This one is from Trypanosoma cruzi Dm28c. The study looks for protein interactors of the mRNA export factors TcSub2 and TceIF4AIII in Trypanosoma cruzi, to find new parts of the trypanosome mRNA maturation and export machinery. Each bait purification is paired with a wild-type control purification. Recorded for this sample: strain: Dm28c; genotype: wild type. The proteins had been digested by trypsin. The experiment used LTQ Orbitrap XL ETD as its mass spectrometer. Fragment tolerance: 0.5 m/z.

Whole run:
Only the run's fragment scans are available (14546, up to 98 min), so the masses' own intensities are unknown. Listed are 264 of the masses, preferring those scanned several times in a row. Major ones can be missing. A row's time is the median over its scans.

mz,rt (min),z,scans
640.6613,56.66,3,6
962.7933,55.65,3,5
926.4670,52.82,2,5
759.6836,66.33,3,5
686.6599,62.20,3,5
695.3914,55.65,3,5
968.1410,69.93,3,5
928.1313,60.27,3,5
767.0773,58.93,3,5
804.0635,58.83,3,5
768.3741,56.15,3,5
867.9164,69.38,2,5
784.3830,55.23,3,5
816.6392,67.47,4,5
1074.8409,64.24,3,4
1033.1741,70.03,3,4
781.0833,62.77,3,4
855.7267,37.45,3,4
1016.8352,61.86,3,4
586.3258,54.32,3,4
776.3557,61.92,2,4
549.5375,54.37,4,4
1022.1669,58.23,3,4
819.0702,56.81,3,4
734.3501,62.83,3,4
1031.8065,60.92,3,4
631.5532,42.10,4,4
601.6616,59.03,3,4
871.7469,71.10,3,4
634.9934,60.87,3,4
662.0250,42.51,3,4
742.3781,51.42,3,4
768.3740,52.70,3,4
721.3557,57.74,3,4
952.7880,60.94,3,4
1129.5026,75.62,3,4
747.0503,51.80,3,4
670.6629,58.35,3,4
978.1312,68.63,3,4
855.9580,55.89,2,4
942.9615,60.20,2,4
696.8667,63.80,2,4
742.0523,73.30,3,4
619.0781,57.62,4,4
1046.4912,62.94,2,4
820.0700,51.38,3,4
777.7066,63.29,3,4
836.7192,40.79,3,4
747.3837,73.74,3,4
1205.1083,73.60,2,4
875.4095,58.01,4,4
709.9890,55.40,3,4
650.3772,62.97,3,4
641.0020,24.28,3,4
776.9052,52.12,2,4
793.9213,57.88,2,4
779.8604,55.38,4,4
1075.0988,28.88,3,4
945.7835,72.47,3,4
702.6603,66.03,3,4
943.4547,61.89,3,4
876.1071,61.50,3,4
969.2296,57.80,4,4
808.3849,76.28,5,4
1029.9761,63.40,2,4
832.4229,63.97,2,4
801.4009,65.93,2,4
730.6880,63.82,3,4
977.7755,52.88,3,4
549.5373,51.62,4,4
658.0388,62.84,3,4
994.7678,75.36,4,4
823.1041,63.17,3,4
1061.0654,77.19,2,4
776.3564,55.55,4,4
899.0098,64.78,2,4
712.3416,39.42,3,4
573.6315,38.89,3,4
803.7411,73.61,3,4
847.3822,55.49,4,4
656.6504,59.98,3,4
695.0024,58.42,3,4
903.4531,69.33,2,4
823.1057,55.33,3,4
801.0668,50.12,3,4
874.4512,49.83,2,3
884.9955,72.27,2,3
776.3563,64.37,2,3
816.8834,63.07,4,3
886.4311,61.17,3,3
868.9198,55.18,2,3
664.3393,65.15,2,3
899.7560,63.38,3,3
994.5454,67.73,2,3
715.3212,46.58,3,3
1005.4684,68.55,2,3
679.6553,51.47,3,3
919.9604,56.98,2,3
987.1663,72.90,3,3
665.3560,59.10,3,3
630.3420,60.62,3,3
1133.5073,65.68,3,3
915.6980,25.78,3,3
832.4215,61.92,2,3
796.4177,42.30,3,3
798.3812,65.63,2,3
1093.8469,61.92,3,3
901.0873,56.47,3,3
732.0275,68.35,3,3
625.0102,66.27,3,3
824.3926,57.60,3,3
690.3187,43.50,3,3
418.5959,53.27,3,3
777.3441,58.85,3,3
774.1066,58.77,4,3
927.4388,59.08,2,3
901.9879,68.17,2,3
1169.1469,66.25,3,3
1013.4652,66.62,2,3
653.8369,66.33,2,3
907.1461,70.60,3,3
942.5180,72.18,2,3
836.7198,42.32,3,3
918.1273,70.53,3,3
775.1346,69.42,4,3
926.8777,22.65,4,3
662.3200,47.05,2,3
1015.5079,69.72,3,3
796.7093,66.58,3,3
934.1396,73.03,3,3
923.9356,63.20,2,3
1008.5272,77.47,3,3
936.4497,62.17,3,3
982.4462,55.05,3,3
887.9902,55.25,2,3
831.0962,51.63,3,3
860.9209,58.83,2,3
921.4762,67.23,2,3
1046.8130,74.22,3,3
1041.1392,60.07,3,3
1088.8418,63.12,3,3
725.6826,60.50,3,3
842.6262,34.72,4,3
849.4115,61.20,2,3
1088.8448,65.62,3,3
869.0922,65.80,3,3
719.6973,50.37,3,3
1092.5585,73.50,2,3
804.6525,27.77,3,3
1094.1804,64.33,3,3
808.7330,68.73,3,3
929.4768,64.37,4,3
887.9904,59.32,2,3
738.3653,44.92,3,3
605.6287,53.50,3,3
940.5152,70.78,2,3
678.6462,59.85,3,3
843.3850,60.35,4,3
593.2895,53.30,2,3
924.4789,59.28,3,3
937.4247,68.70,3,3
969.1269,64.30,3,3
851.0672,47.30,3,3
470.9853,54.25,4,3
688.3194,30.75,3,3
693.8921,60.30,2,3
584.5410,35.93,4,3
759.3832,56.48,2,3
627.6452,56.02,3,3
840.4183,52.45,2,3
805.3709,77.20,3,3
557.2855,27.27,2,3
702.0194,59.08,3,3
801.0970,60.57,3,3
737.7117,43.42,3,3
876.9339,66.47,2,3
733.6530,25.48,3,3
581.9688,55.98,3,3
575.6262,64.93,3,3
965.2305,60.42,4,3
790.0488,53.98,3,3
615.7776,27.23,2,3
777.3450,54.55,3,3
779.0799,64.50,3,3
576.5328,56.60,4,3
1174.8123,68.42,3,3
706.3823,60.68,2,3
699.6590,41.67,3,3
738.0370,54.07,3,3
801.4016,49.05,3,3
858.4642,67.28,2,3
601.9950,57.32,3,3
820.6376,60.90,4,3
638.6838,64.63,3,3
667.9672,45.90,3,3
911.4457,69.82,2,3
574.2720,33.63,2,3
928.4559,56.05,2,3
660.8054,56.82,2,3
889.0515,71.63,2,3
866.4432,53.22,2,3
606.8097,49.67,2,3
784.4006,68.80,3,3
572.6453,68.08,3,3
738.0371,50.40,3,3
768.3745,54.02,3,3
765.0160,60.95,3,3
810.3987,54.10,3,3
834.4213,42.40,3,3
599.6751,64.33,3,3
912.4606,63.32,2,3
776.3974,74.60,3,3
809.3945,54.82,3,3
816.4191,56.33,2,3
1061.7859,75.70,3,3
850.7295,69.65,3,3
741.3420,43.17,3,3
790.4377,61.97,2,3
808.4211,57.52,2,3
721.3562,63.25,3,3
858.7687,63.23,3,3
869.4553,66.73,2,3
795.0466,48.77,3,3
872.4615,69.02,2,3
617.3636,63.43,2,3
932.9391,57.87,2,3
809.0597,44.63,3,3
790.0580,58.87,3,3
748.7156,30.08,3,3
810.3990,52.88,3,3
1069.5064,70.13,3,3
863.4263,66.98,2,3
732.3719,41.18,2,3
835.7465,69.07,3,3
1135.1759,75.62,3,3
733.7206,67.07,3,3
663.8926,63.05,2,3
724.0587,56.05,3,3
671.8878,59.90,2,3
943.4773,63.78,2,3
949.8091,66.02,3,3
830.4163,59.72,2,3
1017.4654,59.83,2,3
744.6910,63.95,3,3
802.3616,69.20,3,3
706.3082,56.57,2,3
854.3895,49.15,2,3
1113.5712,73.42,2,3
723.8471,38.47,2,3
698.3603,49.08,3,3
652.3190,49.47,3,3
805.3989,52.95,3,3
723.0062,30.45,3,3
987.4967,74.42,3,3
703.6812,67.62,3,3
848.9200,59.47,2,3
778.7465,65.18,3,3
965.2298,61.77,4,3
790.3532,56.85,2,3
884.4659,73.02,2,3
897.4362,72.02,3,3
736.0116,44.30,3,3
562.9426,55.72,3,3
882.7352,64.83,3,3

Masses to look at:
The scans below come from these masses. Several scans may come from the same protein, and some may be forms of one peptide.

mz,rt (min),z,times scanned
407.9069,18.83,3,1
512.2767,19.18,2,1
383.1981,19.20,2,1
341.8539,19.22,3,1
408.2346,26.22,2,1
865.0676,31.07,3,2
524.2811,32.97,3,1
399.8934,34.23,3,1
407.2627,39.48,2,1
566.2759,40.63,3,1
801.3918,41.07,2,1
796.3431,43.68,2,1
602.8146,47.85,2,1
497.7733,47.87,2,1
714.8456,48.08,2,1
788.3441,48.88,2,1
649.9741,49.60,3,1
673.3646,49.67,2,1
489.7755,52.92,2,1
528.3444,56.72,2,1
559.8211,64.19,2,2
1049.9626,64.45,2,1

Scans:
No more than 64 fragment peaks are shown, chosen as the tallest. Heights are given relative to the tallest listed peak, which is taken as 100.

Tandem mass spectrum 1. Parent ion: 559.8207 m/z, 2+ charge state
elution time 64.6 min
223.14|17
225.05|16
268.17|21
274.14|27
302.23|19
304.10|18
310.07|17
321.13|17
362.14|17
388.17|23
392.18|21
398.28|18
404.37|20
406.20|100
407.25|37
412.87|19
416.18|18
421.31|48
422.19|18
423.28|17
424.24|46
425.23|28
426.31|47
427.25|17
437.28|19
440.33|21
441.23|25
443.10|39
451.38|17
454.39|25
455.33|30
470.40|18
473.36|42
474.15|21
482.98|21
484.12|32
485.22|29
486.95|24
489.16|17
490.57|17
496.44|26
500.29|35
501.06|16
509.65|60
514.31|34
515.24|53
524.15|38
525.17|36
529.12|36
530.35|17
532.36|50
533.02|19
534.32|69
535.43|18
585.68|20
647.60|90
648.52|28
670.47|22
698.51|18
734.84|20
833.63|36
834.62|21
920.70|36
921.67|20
Proposed sequence: TPSWLIFVR [99%]
Fragment matches: b3-H2O (268.17), y2 (274.14), y3-NH3 (404.37), y3 (421.31), y3 isotope (422.19), y8++ (509.65), y4 (534.32), y4 isotope (535.43), y5 (647.60), y5 isotope (648.52), b6 (698.51), y6 (833.63), y6 isotope (834.62), y7 (920.70), y7 isotope (921.67)

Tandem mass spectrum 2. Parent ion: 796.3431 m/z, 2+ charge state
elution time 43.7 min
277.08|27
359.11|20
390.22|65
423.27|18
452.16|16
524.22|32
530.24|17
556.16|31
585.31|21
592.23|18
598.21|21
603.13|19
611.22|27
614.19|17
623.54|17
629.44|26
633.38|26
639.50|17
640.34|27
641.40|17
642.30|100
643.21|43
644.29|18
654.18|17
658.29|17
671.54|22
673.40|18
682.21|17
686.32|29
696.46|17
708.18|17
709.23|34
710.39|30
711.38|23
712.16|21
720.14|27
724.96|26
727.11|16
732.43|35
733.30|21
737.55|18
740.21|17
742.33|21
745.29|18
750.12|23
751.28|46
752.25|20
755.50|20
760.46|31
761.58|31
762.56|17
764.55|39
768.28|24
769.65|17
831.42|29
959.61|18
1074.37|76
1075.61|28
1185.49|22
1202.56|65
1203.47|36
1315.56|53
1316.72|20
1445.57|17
Proposed sequence: M(ox)EIQDQC(cam)FTFEK [99%]
Fragment matches: b2 (277.08), b3 (390.22), y3 (423.27), y4 (524.22), b5 (633.38), y10++ (658.29), y6 (831.42), y8 (1074.37), y9-NH3 (1185.49), y9 (1202.56), y9 isotope (1203.47), y10 (1315.56), y10 isotope (1316.72), b11 (1445.57)

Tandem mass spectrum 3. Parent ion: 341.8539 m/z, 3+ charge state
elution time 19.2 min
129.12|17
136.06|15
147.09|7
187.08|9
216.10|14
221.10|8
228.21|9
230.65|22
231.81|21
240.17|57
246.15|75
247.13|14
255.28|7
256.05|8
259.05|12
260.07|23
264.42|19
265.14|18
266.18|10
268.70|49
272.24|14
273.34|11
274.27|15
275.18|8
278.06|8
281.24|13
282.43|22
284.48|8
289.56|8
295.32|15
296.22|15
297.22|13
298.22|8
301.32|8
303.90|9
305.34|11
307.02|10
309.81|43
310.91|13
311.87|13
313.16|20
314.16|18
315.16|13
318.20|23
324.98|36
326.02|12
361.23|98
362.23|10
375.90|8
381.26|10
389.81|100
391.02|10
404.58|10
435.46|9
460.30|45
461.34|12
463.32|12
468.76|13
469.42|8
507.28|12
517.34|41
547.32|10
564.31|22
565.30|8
Proposed sequence: SKQYGVDVK [99%]
Fragment matches: y1-H2O (129.12), immonium Y (136.06), y1 (147.09), b2 (216.10), y2-H2O (228.21), y4++ (230.65), y2 (246.15), y3 (361.23), y3 isotope (362.23), b7++ (389.81), y4 (460.30), y4 isotope (461.34), y8++ (468.76), b4 (507.28), y5 (517.34), b5 (564.31), b5 isotope (565.30)

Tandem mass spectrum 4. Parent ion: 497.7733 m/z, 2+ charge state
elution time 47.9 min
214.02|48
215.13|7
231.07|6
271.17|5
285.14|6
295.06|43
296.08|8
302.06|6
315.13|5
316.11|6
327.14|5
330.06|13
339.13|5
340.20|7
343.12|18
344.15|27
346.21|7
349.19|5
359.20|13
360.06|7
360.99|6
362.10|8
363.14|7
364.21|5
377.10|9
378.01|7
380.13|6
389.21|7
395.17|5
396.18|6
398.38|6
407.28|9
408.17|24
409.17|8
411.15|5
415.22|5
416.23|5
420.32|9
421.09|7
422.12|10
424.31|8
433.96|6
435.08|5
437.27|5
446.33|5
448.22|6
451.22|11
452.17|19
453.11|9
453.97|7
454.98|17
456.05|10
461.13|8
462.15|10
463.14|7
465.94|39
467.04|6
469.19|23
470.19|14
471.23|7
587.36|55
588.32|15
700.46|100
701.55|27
Proposed sequence: FM(ox)IVEALR [98%]
Fragment matches: y2-NH3 (271.17), b2 (295.06), y3 (359.20), a3 (380.13), b3 (408.17), b3 isotope (409.17), y5 (587.36), y5 isotope (588.32), y6 (700.46), y6 isotope (701.55)

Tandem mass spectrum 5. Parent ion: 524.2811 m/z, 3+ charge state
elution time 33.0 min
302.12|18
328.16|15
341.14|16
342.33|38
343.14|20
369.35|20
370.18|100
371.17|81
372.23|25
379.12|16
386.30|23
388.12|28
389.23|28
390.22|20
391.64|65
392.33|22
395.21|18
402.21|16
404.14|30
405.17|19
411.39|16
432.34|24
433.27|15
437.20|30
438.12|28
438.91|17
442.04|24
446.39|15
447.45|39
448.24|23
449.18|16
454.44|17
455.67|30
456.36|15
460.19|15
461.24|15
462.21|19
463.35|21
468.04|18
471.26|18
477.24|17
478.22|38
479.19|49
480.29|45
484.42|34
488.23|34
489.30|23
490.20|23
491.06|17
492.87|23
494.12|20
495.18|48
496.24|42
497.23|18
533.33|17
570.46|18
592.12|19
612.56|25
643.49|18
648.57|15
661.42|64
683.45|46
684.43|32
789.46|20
Proposed sequence: RADVGIAVQGATDAAR [99%]
Fragment matches: b7++ (342.33), b8++ (391.64), y8++ (395.21), y4 (432.34), b9++ (455.67), b10++ (484.42), y5 (533.33), b12++ (570.46), y7 (661.42), b7 (683.45), y8 (789.46)

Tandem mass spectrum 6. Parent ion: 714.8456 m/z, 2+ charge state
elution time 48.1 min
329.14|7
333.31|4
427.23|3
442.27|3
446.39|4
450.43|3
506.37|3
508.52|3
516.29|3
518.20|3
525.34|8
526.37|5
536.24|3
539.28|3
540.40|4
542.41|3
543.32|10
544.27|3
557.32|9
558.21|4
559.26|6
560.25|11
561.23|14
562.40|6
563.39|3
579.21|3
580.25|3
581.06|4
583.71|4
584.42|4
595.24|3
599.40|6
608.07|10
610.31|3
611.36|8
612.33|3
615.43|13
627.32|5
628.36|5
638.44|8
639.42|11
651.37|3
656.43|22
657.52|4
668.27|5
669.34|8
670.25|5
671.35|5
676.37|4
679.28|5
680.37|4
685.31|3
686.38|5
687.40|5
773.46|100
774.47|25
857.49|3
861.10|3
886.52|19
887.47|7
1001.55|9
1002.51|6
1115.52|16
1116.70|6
Proposed sequence: VDVNDLPDDLGEK [99%]
Fragment matches: y3 (333.31), y4 (446.39), b5-H2O (525.34), b5 (543.32), y5 (561.23), y5 isotope (562.40), y11++ (608.07), b6-H2O (638.44), b6-NH3 (639.42), b6 (656.43), b6 isotope (657.52), y6 (676.37), y7 (773.46), y7 isotope (774.47), y8 (886.52), y8 isotope (887.47), y9 (1001.55), y9 isotope (1002.51), y10 (1115.52), y10 isotope (1116.70)

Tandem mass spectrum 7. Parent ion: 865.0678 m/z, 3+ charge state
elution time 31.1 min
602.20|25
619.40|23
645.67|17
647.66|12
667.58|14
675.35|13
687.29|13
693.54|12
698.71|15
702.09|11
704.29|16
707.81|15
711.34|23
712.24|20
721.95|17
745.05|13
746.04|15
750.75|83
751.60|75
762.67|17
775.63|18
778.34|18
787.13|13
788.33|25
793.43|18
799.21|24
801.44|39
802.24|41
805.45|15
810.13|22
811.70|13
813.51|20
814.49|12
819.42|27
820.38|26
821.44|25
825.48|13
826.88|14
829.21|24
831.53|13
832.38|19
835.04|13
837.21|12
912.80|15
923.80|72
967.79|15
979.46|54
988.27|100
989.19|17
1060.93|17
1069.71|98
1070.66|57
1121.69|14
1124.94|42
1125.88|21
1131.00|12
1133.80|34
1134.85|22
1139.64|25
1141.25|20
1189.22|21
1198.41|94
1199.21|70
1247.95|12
Proposed sequence: VVEQYEDETPNSGNKNESKEPTV [99%]
Fragment matches: y11++ or b5-NH3 (602.20), b5 (619.40), y14++ (750.75), y15++ (801.44), y17++ (923.80), y18++ (988.27), y19++ (1069.71), y20++ (1133.80), b20++ (1139.64), y21++ (1198.41)

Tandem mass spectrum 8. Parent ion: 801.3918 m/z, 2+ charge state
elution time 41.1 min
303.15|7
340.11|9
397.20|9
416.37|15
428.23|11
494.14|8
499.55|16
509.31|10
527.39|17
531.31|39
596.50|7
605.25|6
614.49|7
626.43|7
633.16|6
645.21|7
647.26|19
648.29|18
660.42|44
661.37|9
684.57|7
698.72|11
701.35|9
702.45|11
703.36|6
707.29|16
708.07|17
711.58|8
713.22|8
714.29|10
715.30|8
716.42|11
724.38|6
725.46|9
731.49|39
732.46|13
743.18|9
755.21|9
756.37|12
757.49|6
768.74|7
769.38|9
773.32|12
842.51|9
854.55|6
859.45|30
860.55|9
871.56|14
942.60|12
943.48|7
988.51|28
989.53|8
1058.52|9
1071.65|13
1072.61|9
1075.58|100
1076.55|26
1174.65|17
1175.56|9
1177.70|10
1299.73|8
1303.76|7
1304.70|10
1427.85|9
Proposed sequence: GLQEVSEQAEDLQR [99%]
Fragment matches: y2 (303.15), y3 (416.37), b4 (428.23), b5-H2O (509.31), b5 (527.39), y4 (531.31), b6-H2O (596.50), b6 (614.49), y5 (660.42), y5 isotope (661.37), y12++ (716.42), b7-H2O (725.46), y6 (731.49), y6 isotope (732.46), y7-NH3 (842.51), b8-NH3 (854.55), y7 (859.45), y7 isotope (860.55), b8 (871.56), b9 (942.60), b9 isotope (943.48), y8 (988.51), y8 isotope (989.53), y9-NH3 (1058.52), b10 (1071.65), b10 isotope (1072.61), y9 (1075.58), y9 isotope (1076.55), y10 (1174.65), y10 isotope (1175.56), b12 (1299.73), y11 (1303.76), b13 (1427.85)

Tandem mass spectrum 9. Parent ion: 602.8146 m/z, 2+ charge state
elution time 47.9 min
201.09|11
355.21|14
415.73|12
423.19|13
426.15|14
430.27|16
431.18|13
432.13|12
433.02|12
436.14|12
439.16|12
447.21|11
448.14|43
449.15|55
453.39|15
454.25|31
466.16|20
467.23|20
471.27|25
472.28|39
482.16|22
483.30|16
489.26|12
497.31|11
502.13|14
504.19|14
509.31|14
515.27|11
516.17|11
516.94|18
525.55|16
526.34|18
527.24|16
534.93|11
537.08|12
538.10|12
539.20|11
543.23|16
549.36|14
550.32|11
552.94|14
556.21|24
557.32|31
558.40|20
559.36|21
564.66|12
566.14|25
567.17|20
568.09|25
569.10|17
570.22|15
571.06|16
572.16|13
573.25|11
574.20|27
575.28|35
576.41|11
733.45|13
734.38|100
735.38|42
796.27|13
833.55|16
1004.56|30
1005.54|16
Proposed sequence: SLGNVFDPVEK [98%]
Fragment matches: b2 (201.09), b4-NH3 (355.21), b5-NH3 or y4-H2O (454.25), b5 (471.27), y4 (472.28), y10++ (559.36), b7 (733.45), y6 (734.38), y6 isotope (735.38), y7 (833.55), y9 (1004.56), y9 isotope (1005.54)

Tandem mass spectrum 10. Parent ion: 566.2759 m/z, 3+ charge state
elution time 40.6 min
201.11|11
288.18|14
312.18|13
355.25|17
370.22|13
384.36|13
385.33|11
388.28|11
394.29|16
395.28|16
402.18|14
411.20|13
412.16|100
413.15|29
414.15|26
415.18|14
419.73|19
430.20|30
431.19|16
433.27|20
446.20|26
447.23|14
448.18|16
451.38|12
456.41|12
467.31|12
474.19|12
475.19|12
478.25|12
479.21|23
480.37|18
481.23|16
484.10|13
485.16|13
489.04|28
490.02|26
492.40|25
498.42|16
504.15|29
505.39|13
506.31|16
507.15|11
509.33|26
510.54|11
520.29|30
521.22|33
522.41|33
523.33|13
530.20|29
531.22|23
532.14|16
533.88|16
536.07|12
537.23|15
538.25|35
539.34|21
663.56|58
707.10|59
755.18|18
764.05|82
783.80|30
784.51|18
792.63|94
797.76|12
Proposed sequence: LGNSGEELELVEDHR [99%]
Fragment matches: y2 (312.18), b5-H2O (411.20), b5-NH3 (412.16), b5-NH3 isotope (413.15), y11++ (663.56), y12++ (707.10), y13++ (764.05), y14++ (792.63)

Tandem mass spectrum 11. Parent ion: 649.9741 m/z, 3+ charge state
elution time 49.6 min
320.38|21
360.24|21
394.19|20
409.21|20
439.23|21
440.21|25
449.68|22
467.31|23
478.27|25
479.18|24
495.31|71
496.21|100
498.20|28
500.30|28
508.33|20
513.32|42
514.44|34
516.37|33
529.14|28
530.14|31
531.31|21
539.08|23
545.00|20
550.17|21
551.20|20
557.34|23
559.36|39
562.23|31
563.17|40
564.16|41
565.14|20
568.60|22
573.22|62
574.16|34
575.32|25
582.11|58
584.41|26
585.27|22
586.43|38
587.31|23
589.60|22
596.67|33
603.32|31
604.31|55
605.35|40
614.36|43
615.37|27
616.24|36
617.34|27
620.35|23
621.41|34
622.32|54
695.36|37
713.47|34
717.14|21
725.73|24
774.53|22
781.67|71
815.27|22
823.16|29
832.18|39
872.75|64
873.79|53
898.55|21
Proposed sequence: GEVDGTVQYTGQNTFFGK [90%]
Fragment matches: b5-H2O (440.21), y4 (498.20), y9++ (500.30), b6 (559.36), y10++ (582.11), y12++ (695.36), y6 (713.47), b14++ (725.73), y14++ (774.53), y15++ (832.18), y8 (898.55)

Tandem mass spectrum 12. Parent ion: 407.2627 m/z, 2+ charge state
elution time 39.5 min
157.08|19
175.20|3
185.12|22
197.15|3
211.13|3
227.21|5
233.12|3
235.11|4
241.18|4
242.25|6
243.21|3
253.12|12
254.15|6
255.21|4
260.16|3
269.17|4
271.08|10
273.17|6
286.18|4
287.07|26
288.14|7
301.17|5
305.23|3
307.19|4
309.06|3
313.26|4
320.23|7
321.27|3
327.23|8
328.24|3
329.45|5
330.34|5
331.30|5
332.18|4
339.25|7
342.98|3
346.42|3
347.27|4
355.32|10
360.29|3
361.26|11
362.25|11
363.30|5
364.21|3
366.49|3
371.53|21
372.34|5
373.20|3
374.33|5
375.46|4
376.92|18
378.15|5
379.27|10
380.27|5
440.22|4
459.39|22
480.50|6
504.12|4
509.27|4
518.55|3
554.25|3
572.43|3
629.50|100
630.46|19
Proposed sequence: ALGLAQLK [95%]
Fragment matches: a2 (157.08), b2 (185.12), y5++ (287.07), b4 (355.32), y4 (459.39), y5 (572.43), y6 (629.50), y6 isotope (630.46)

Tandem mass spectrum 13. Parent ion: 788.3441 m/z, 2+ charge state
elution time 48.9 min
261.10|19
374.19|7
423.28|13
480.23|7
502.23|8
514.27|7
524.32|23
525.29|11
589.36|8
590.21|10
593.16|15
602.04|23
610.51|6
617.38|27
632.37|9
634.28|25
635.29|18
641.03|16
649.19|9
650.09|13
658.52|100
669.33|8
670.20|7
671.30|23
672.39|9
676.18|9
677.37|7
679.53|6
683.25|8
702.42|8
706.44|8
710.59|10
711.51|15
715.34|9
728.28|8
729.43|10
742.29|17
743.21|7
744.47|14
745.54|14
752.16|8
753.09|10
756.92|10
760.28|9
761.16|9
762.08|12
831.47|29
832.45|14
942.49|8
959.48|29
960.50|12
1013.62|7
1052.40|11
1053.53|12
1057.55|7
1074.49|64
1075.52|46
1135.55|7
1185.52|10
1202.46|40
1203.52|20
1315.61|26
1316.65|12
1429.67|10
Against scan 2, this peptide measures about 16.00 Da lighter. Shared peaks include that scan's y3, y4, y6, y8, y9, y10 and y10++. Shifted by that mass: scan 2's b2 to 261.10, b3 to 374.19, b5 to 617.38, b11 to 1429.67.
Proposed sequence: MEIQDQC(cam)FTFEK [99%]
Fragment matches: b2 (261.10), b3 (374.19), y3 (423.28), y7++ (480.23), b4 (502.23), y4 (524.32), a5 (589.36), y9++ (602.04), b5 (617.38), y10++ (658.52), y5 (671.30), y5 isotope (672.39), b6-NH3 (728.28), y6 (831.47), y6 isotope (832.45), y7-NH3 (942.49), y7 (959.48), y7 isotope (960.50), b8 (1052.40), y8-NH3 (1057.55), y8 (1074.49), y8 isotope (1075.52), b9-H2O (1135.55), y9-NH3 (1185.52), y9 (1202.46), y9 isotope (1203.52), y10 (1315.61), y10 isotope (1316.65), b11 (1429.67)

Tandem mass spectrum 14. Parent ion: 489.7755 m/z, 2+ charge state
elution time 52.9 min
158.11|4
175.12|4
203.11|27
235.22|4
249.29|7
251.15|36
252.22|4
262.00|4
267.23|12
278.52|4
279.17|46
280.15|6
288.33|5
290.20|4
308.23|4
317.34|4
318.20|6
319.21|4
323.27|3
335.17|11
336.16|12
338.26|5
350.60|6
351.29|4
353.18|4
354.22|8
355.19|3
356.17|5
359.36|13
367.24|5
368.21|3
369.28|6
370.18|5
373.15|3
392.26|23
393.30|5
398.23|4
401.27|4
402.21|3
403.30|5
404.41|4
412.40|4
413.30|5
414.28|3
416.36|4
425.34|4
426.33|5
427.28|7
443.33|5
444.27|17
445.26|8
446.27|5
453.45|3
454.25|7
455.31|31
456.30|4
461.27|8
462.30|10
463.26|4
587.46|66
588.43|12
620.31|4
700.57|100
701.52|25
Against scan 4, this peptide measures about 16.00 Da lighter. Recurring here: that scan's y3, y5 and y6. Moved by the same mass: scan 4's b2 to 279.17, b3 to 392.26.
Proposed sequence: FMIVEALR [99%]
Fragment matches: y1 (175.12), a2 (251.15), b2 (279.17), y2 (288.33), y3 (359.36), b3 (392.26), b3 isotope (393.30), y5 (587.46), y5 isotope (588.43), b5 (620.31), y6 (700.57), y6 isotope (701.52)

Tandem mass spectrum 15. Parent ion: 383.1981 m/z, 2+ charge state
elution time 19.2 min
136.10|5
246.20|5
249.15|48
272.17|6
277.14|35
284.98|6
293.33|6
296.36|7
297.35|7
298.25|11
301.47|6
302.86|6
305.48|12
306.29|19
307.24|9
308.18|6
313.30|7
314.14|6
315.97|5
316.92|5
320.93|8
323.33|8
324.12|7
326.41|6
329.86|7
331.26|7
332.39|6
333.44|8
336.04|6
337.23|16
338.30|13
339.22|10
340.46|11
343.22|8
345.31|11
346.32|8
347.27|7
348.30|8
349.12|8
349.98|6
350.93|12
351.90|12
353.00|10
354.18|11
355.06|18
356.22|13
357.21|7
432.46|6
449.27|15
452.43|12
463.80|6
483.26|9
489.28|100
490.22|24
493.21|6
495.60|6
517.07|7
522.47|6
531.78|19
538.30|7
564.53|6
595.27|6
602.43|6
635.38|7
Proposed sequence: YIGEGAR [95%]
Fragment matches: y2 (246.20), a2 (249.15), b2 (277.14), a3 (306.29), y5 (489.28), y5 isotope (490.22), y6 (602.43)

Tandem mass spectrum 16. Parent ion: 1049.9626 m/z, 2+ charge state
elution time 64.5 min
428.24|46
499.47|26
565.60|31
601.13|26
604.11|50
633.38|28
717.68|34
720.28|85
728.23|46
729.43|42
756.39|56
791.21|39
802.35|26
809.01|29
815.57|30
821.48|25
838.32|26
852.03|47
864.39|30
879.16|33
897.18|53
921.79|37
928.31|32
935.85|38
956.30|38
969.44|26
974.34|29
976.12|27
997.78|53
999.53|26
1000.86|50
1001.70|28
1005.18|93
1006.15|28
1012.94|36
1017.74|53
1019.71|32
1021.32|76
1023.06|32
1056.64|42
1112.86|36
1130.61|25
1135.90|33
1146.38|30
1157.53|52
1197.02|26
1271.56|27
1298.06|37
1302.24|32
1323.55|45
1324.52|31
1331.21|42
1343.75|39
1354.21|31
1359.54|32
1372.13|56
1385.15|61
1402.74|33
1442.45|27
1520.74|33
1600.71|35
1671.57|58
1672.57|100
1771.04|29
Proposed sequence: (pyro)-QYGFTC(cam)AMTGDGVNDAPALK [90%]
Fragment matches: y4 (428.24), y5 (499.47), y7 (728.23), y16-H2O++ or y16-NH3++ (802.35), y10 (999.53), y11 (1056.64), y12 (1157.53), y13-NH3 (1271.56), y14 (1359.54), b16 (1671.57)

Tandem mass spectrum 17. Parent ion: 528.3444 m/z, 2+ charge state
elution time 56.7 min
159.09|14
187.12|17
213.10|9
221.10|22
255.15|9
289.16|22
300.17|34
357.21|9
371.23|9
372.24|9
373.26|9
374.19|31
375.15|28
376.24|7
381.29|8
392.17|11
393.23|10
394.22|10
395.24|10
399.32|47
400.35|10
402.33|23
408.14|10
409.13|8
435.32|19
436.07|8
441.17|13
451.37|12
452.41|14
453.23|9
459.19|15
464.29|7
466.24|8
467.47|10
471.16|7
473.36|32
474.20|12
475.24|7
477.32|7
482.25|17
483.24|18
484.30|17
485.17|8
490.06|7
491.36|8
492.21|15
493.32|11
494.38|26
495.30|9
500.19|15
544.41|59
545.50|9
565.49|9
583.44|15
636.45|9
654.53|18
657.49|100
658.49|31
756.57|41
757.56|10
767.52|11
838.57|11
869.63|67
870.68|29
Proposed sequence: SVLVLAALAAK [99%]
Fragment matches: a2 (159.09), b2 (187.12), y3 (289.16), b3 (300.17), a4 (371.23), b4-H2O (381.29), b4 (399.32), b4 isotope (400.35), y4 (402.33), y9++ (435.32), y5 (473.36), y5 isotope (474.20), b5-H2O (494.38), b5-H2O isotope (495.30), y6 (544.41), y6 isotope (545.50), b6-H2O (565.49), b6 (583.44), b7-H2O (636.45), b7 (654.53), y7 (657.49), y7 isotope (658.49), y8 (756.57), y8 isotope (757.56), b8 (767.52), b9 (838.57), y9 (869.63), y9 isotope (870.68)

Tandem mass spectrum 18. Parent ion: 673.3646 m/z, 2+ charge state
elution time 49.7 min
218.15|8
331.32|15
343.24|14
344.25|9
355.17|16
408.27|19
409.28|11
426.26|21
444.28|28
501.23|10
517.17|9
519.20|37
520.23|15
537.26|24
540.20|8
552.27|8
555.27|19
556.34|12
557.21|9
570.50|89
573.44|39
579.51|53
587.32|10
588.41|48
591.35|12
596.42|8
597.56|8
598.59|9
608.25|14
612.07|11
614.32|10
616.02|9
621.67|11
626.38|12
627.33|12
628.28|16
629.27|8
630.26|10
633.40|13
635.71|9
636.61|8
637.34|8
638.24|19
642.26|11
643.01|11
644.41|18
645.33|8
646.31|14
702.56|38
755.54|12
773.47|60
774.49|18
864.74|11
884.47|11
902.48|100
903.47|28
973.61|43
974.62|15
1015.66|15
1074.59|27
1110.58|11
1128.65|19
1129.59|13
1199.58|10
Proposed sequence: GLTTAEAEELLAK [99%]
Fragment matches: y2 (218.15), y3 (331.32), b4-H2O (355.17), b5-H2O (426.26), b5 (444.28), b6-H2O (555.27), y5 (573.44), y11-H2O++ (579.51), y11++ (588.41), b7-H2O (626.38), b7 (644.41), b7 isotope (645.33), y6 (702.56), y7 (773.47), y7 isotope (774.49), b9-H2O (884.47), y8 or b9 (902.48), y9 (973.61), y9 isotope (974.62), b10 (1015.66), y10 (1074.59), b11-H2O (1110.58), b11 (1128.65), b11 isotope (1129.59), b12 (1199.58)

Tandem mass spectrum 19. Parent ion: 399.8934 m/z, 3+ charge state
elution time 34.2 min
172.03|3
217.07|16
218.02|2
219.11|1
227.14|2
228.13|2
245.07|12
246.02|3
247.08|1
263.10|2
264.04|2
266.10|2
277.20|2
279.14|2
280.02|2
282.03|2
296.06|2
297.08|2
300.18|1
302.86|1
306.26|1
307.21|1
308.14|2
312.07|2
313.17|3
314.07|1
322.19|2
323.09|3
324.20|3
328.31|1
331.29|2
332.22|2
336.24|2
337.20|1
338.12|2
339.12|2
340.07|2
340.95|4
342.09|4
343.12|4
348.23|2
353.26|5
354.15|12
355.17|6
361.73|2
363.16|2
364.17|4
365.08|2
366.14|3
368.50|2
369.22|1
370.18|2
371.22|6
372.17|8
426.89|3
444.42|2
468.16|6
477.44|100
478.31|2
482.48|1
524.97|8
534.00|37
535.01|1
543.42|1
Proposed sequence: MITGDHVLIAK [99%]
Fragment matches: a2 (217.07), b2 (245.07), y4 (444.42), y9++ (477.44), y10-H2O++ (524.97), y10++ (534.00)

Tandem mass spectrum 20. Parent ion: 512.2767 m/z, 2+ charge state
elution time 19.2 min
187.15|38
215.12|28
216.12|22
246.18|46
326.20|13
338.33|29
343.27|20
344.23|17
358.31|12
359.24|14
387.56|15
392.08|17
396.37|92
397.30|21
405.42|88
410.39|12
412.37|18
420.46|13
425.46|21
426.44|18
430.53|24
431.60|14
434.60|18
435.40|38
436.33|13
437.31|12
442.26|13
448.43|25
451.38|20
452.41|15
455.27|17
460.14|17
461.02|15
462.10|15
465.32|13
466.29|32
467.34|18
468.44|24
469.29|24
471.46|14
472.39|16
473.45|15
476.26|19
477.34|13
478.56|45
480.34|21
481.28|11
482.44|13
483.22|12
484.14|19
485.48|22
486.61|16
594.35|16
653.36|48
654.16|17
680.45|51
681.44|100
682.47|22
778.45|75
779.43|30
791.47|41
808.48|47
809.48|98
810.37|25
Proposed sequence: SKQYGVDVK [95%]
Fragment matches: y2 (246.18), b3-H2O (326.20), y3-H2O (343.27), y6 (680.45), b7 (778.45), b7 isotope (779.43), y7 (808.48)

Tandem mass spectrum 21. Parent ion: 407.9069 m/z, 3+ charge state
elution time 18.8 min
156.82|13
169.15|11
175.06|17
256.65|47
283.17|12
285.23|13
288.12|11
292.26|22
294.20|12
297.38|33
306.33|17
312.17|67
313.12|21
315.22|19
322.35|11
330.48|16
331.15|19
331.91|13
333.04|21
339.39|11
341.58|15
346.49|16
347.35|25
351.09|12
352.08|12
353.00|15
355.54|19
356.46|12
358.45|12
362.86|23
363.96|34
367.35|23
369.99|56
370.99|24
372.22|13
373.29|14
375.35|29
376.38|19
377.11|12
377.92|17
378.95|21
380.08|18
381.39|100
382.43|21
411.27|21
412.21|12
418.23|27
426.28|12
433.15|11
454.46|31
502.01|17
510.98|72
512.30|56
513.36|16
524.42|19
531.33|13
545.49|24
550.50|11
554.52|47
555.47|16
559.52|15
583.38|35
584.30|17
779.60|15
Proposed sequence: NSLKPVATVHR [99%]
Fragment matches: y1 (175.06), y4++ (256.65), y5++ (292.26), y2-H2O (294.20), y2 (312.17), b3 (315.22), y10+++ (369.99), y3 (411.27), b4-NH3 (426.28), y8++ (454.46), y9++ (510.98), y4 (512.30), y4 isotope (513.36), b10++ (524.42), y10++ (554.52), y5 (583.38), y5 isotope (584.30), y7 (779.60)

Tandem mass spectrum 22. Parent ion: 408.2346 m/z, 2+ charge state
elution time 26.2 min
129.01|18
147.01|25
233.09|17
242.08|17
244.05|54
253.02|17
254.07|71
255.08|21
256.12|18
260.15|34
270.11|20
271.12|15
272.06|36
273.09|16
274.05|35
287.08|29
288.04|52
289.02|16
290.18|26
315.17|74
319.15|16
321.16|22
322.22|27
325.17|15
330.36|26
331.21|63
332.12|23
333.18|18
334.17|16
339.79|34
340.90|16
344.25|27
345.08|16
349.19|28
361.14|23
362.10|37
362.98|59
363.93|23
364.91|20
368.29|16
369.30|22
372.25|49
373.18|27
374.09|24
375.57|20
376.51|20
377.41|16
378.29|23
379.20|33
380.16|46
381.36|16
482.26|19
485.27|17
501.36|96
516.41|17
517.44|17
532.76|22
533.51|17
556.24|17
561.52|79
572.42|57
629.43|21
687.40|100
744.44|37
Proposed sequence: AGDAVAALK [99%]
Fragment matches: b2 (129.01), y1 (147.01), b3 (244.05), y2 (260.15), b4 (315.17), y3 (331.21), y7++ (344.25), b6 (485.27), y5 (501.36), b7 (556.24), y6 (572.42), y7 (687.40), y8 (744.44)

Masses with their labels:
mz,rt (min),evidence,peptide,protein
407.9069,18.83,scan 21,NSLKPVATVHR,Plasma membrane ATPase (A0A2V2UT56)
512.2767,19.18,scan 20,SKQYGVDVK,Plasma membrane ATPase (A0A2V2UT56)
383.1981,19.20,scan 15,YIGEGAR,Proteasome regulatory ATPase subunit 1 (V5B5X1)
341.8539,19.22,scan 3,SKQYGVDVK,Plasma membrane ATPase (A0A2V2UT56)
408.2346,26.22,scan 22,AGDAVAALK,Plasma membrane ATPase (A0A2V2UT56)
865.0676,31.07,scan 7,VVEQYEDETPNSGNKNESKEPTV,Plasma membrane ATPase (A0A2V2UT56)
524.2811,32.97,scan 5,RADVGIAVQGATDAAR,Plasma membrane ATPase (A0A2V2UT56)
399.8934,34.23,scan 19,MITGDHVLIAK,Plasma membrane ATPase (A0A2V2UT56)
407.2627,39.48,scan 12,ALGLAQLK,Plasma membrane ATPase (A0A2V2UT56)
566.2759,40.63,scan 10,LGNSGEELELVEDHR,methionine--tRNA ligase (V5DEM3)
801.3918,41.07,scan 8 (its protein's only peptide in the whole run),GLQEVSEQAEDLQR,Flagellar attachment zone protein 1 conserved domain-containing protein (A0A2V2V4Z1) (rests on one peptide)
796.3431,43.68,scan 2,M(ox)EIQDQC(cam)FTFEK,Plasma membrane ATPase (A0A2V2UT56)
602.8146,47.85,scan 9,SLGNVFDPVEK,methionine--tRNA ligase (V5DEM3)
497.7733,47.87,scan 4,FM(ox)IVEALR,Plasma membrane ATPase (A0A2V2UT56)
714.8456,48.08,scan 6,VDVNDLPDDLGEK,Plasma membrane ATPase (A0A2V2UT56)
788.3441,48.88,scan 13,MEIQDQC(cam)FTFEK,Plasma membrane ATPase (A0A2V2UT56)
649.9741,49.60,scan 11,GEVDGTVQYTGQNTFFGK,Plasma membrane ATPase (A0A2V2UT56)
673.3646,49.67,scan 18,GLTTAEAEELLAK,Plasma membrane ATPase (A0A2V2UT56)
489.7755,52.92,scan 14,FMIVEALR,Plasma membrane ATPase (A0A2V2UT56)
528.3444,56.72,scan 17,SVLVLAALAAK,Plasma membrane ATPase (A0A2V2UT56)
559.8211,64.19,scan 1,TPSWLIFVR,Plasma membrane ATPase (A0A2V2UT56)
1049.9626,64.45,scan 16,(pyro)-QYGFTC(cam)AMTGDGVNDAPALK,Plasma membrane ATPase (A0A2V2UT56)

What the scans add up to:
- Scans 1, 2, 3, 4, 5, 6, 7, 11, 12, 13, 14, 16, 17, 18, 19, 20, 21 and 22: 15 peptides of Plasma membrane ATPase (C4B63_97g36, A0A2V2UT56). These scans cover residues 57-69, 80-88, 135-154, 222-239, 357-368, 374-384, 510-529, 550-562, 582-625, 772-779 and 903-925 of its 925 residues.
- Scans 9 and 10: 2 peptides of methionine--tRNA ligase (TCDM_05606, V5DEM3). These scans cover residues 481-495 and 550-560 of its 765 residues.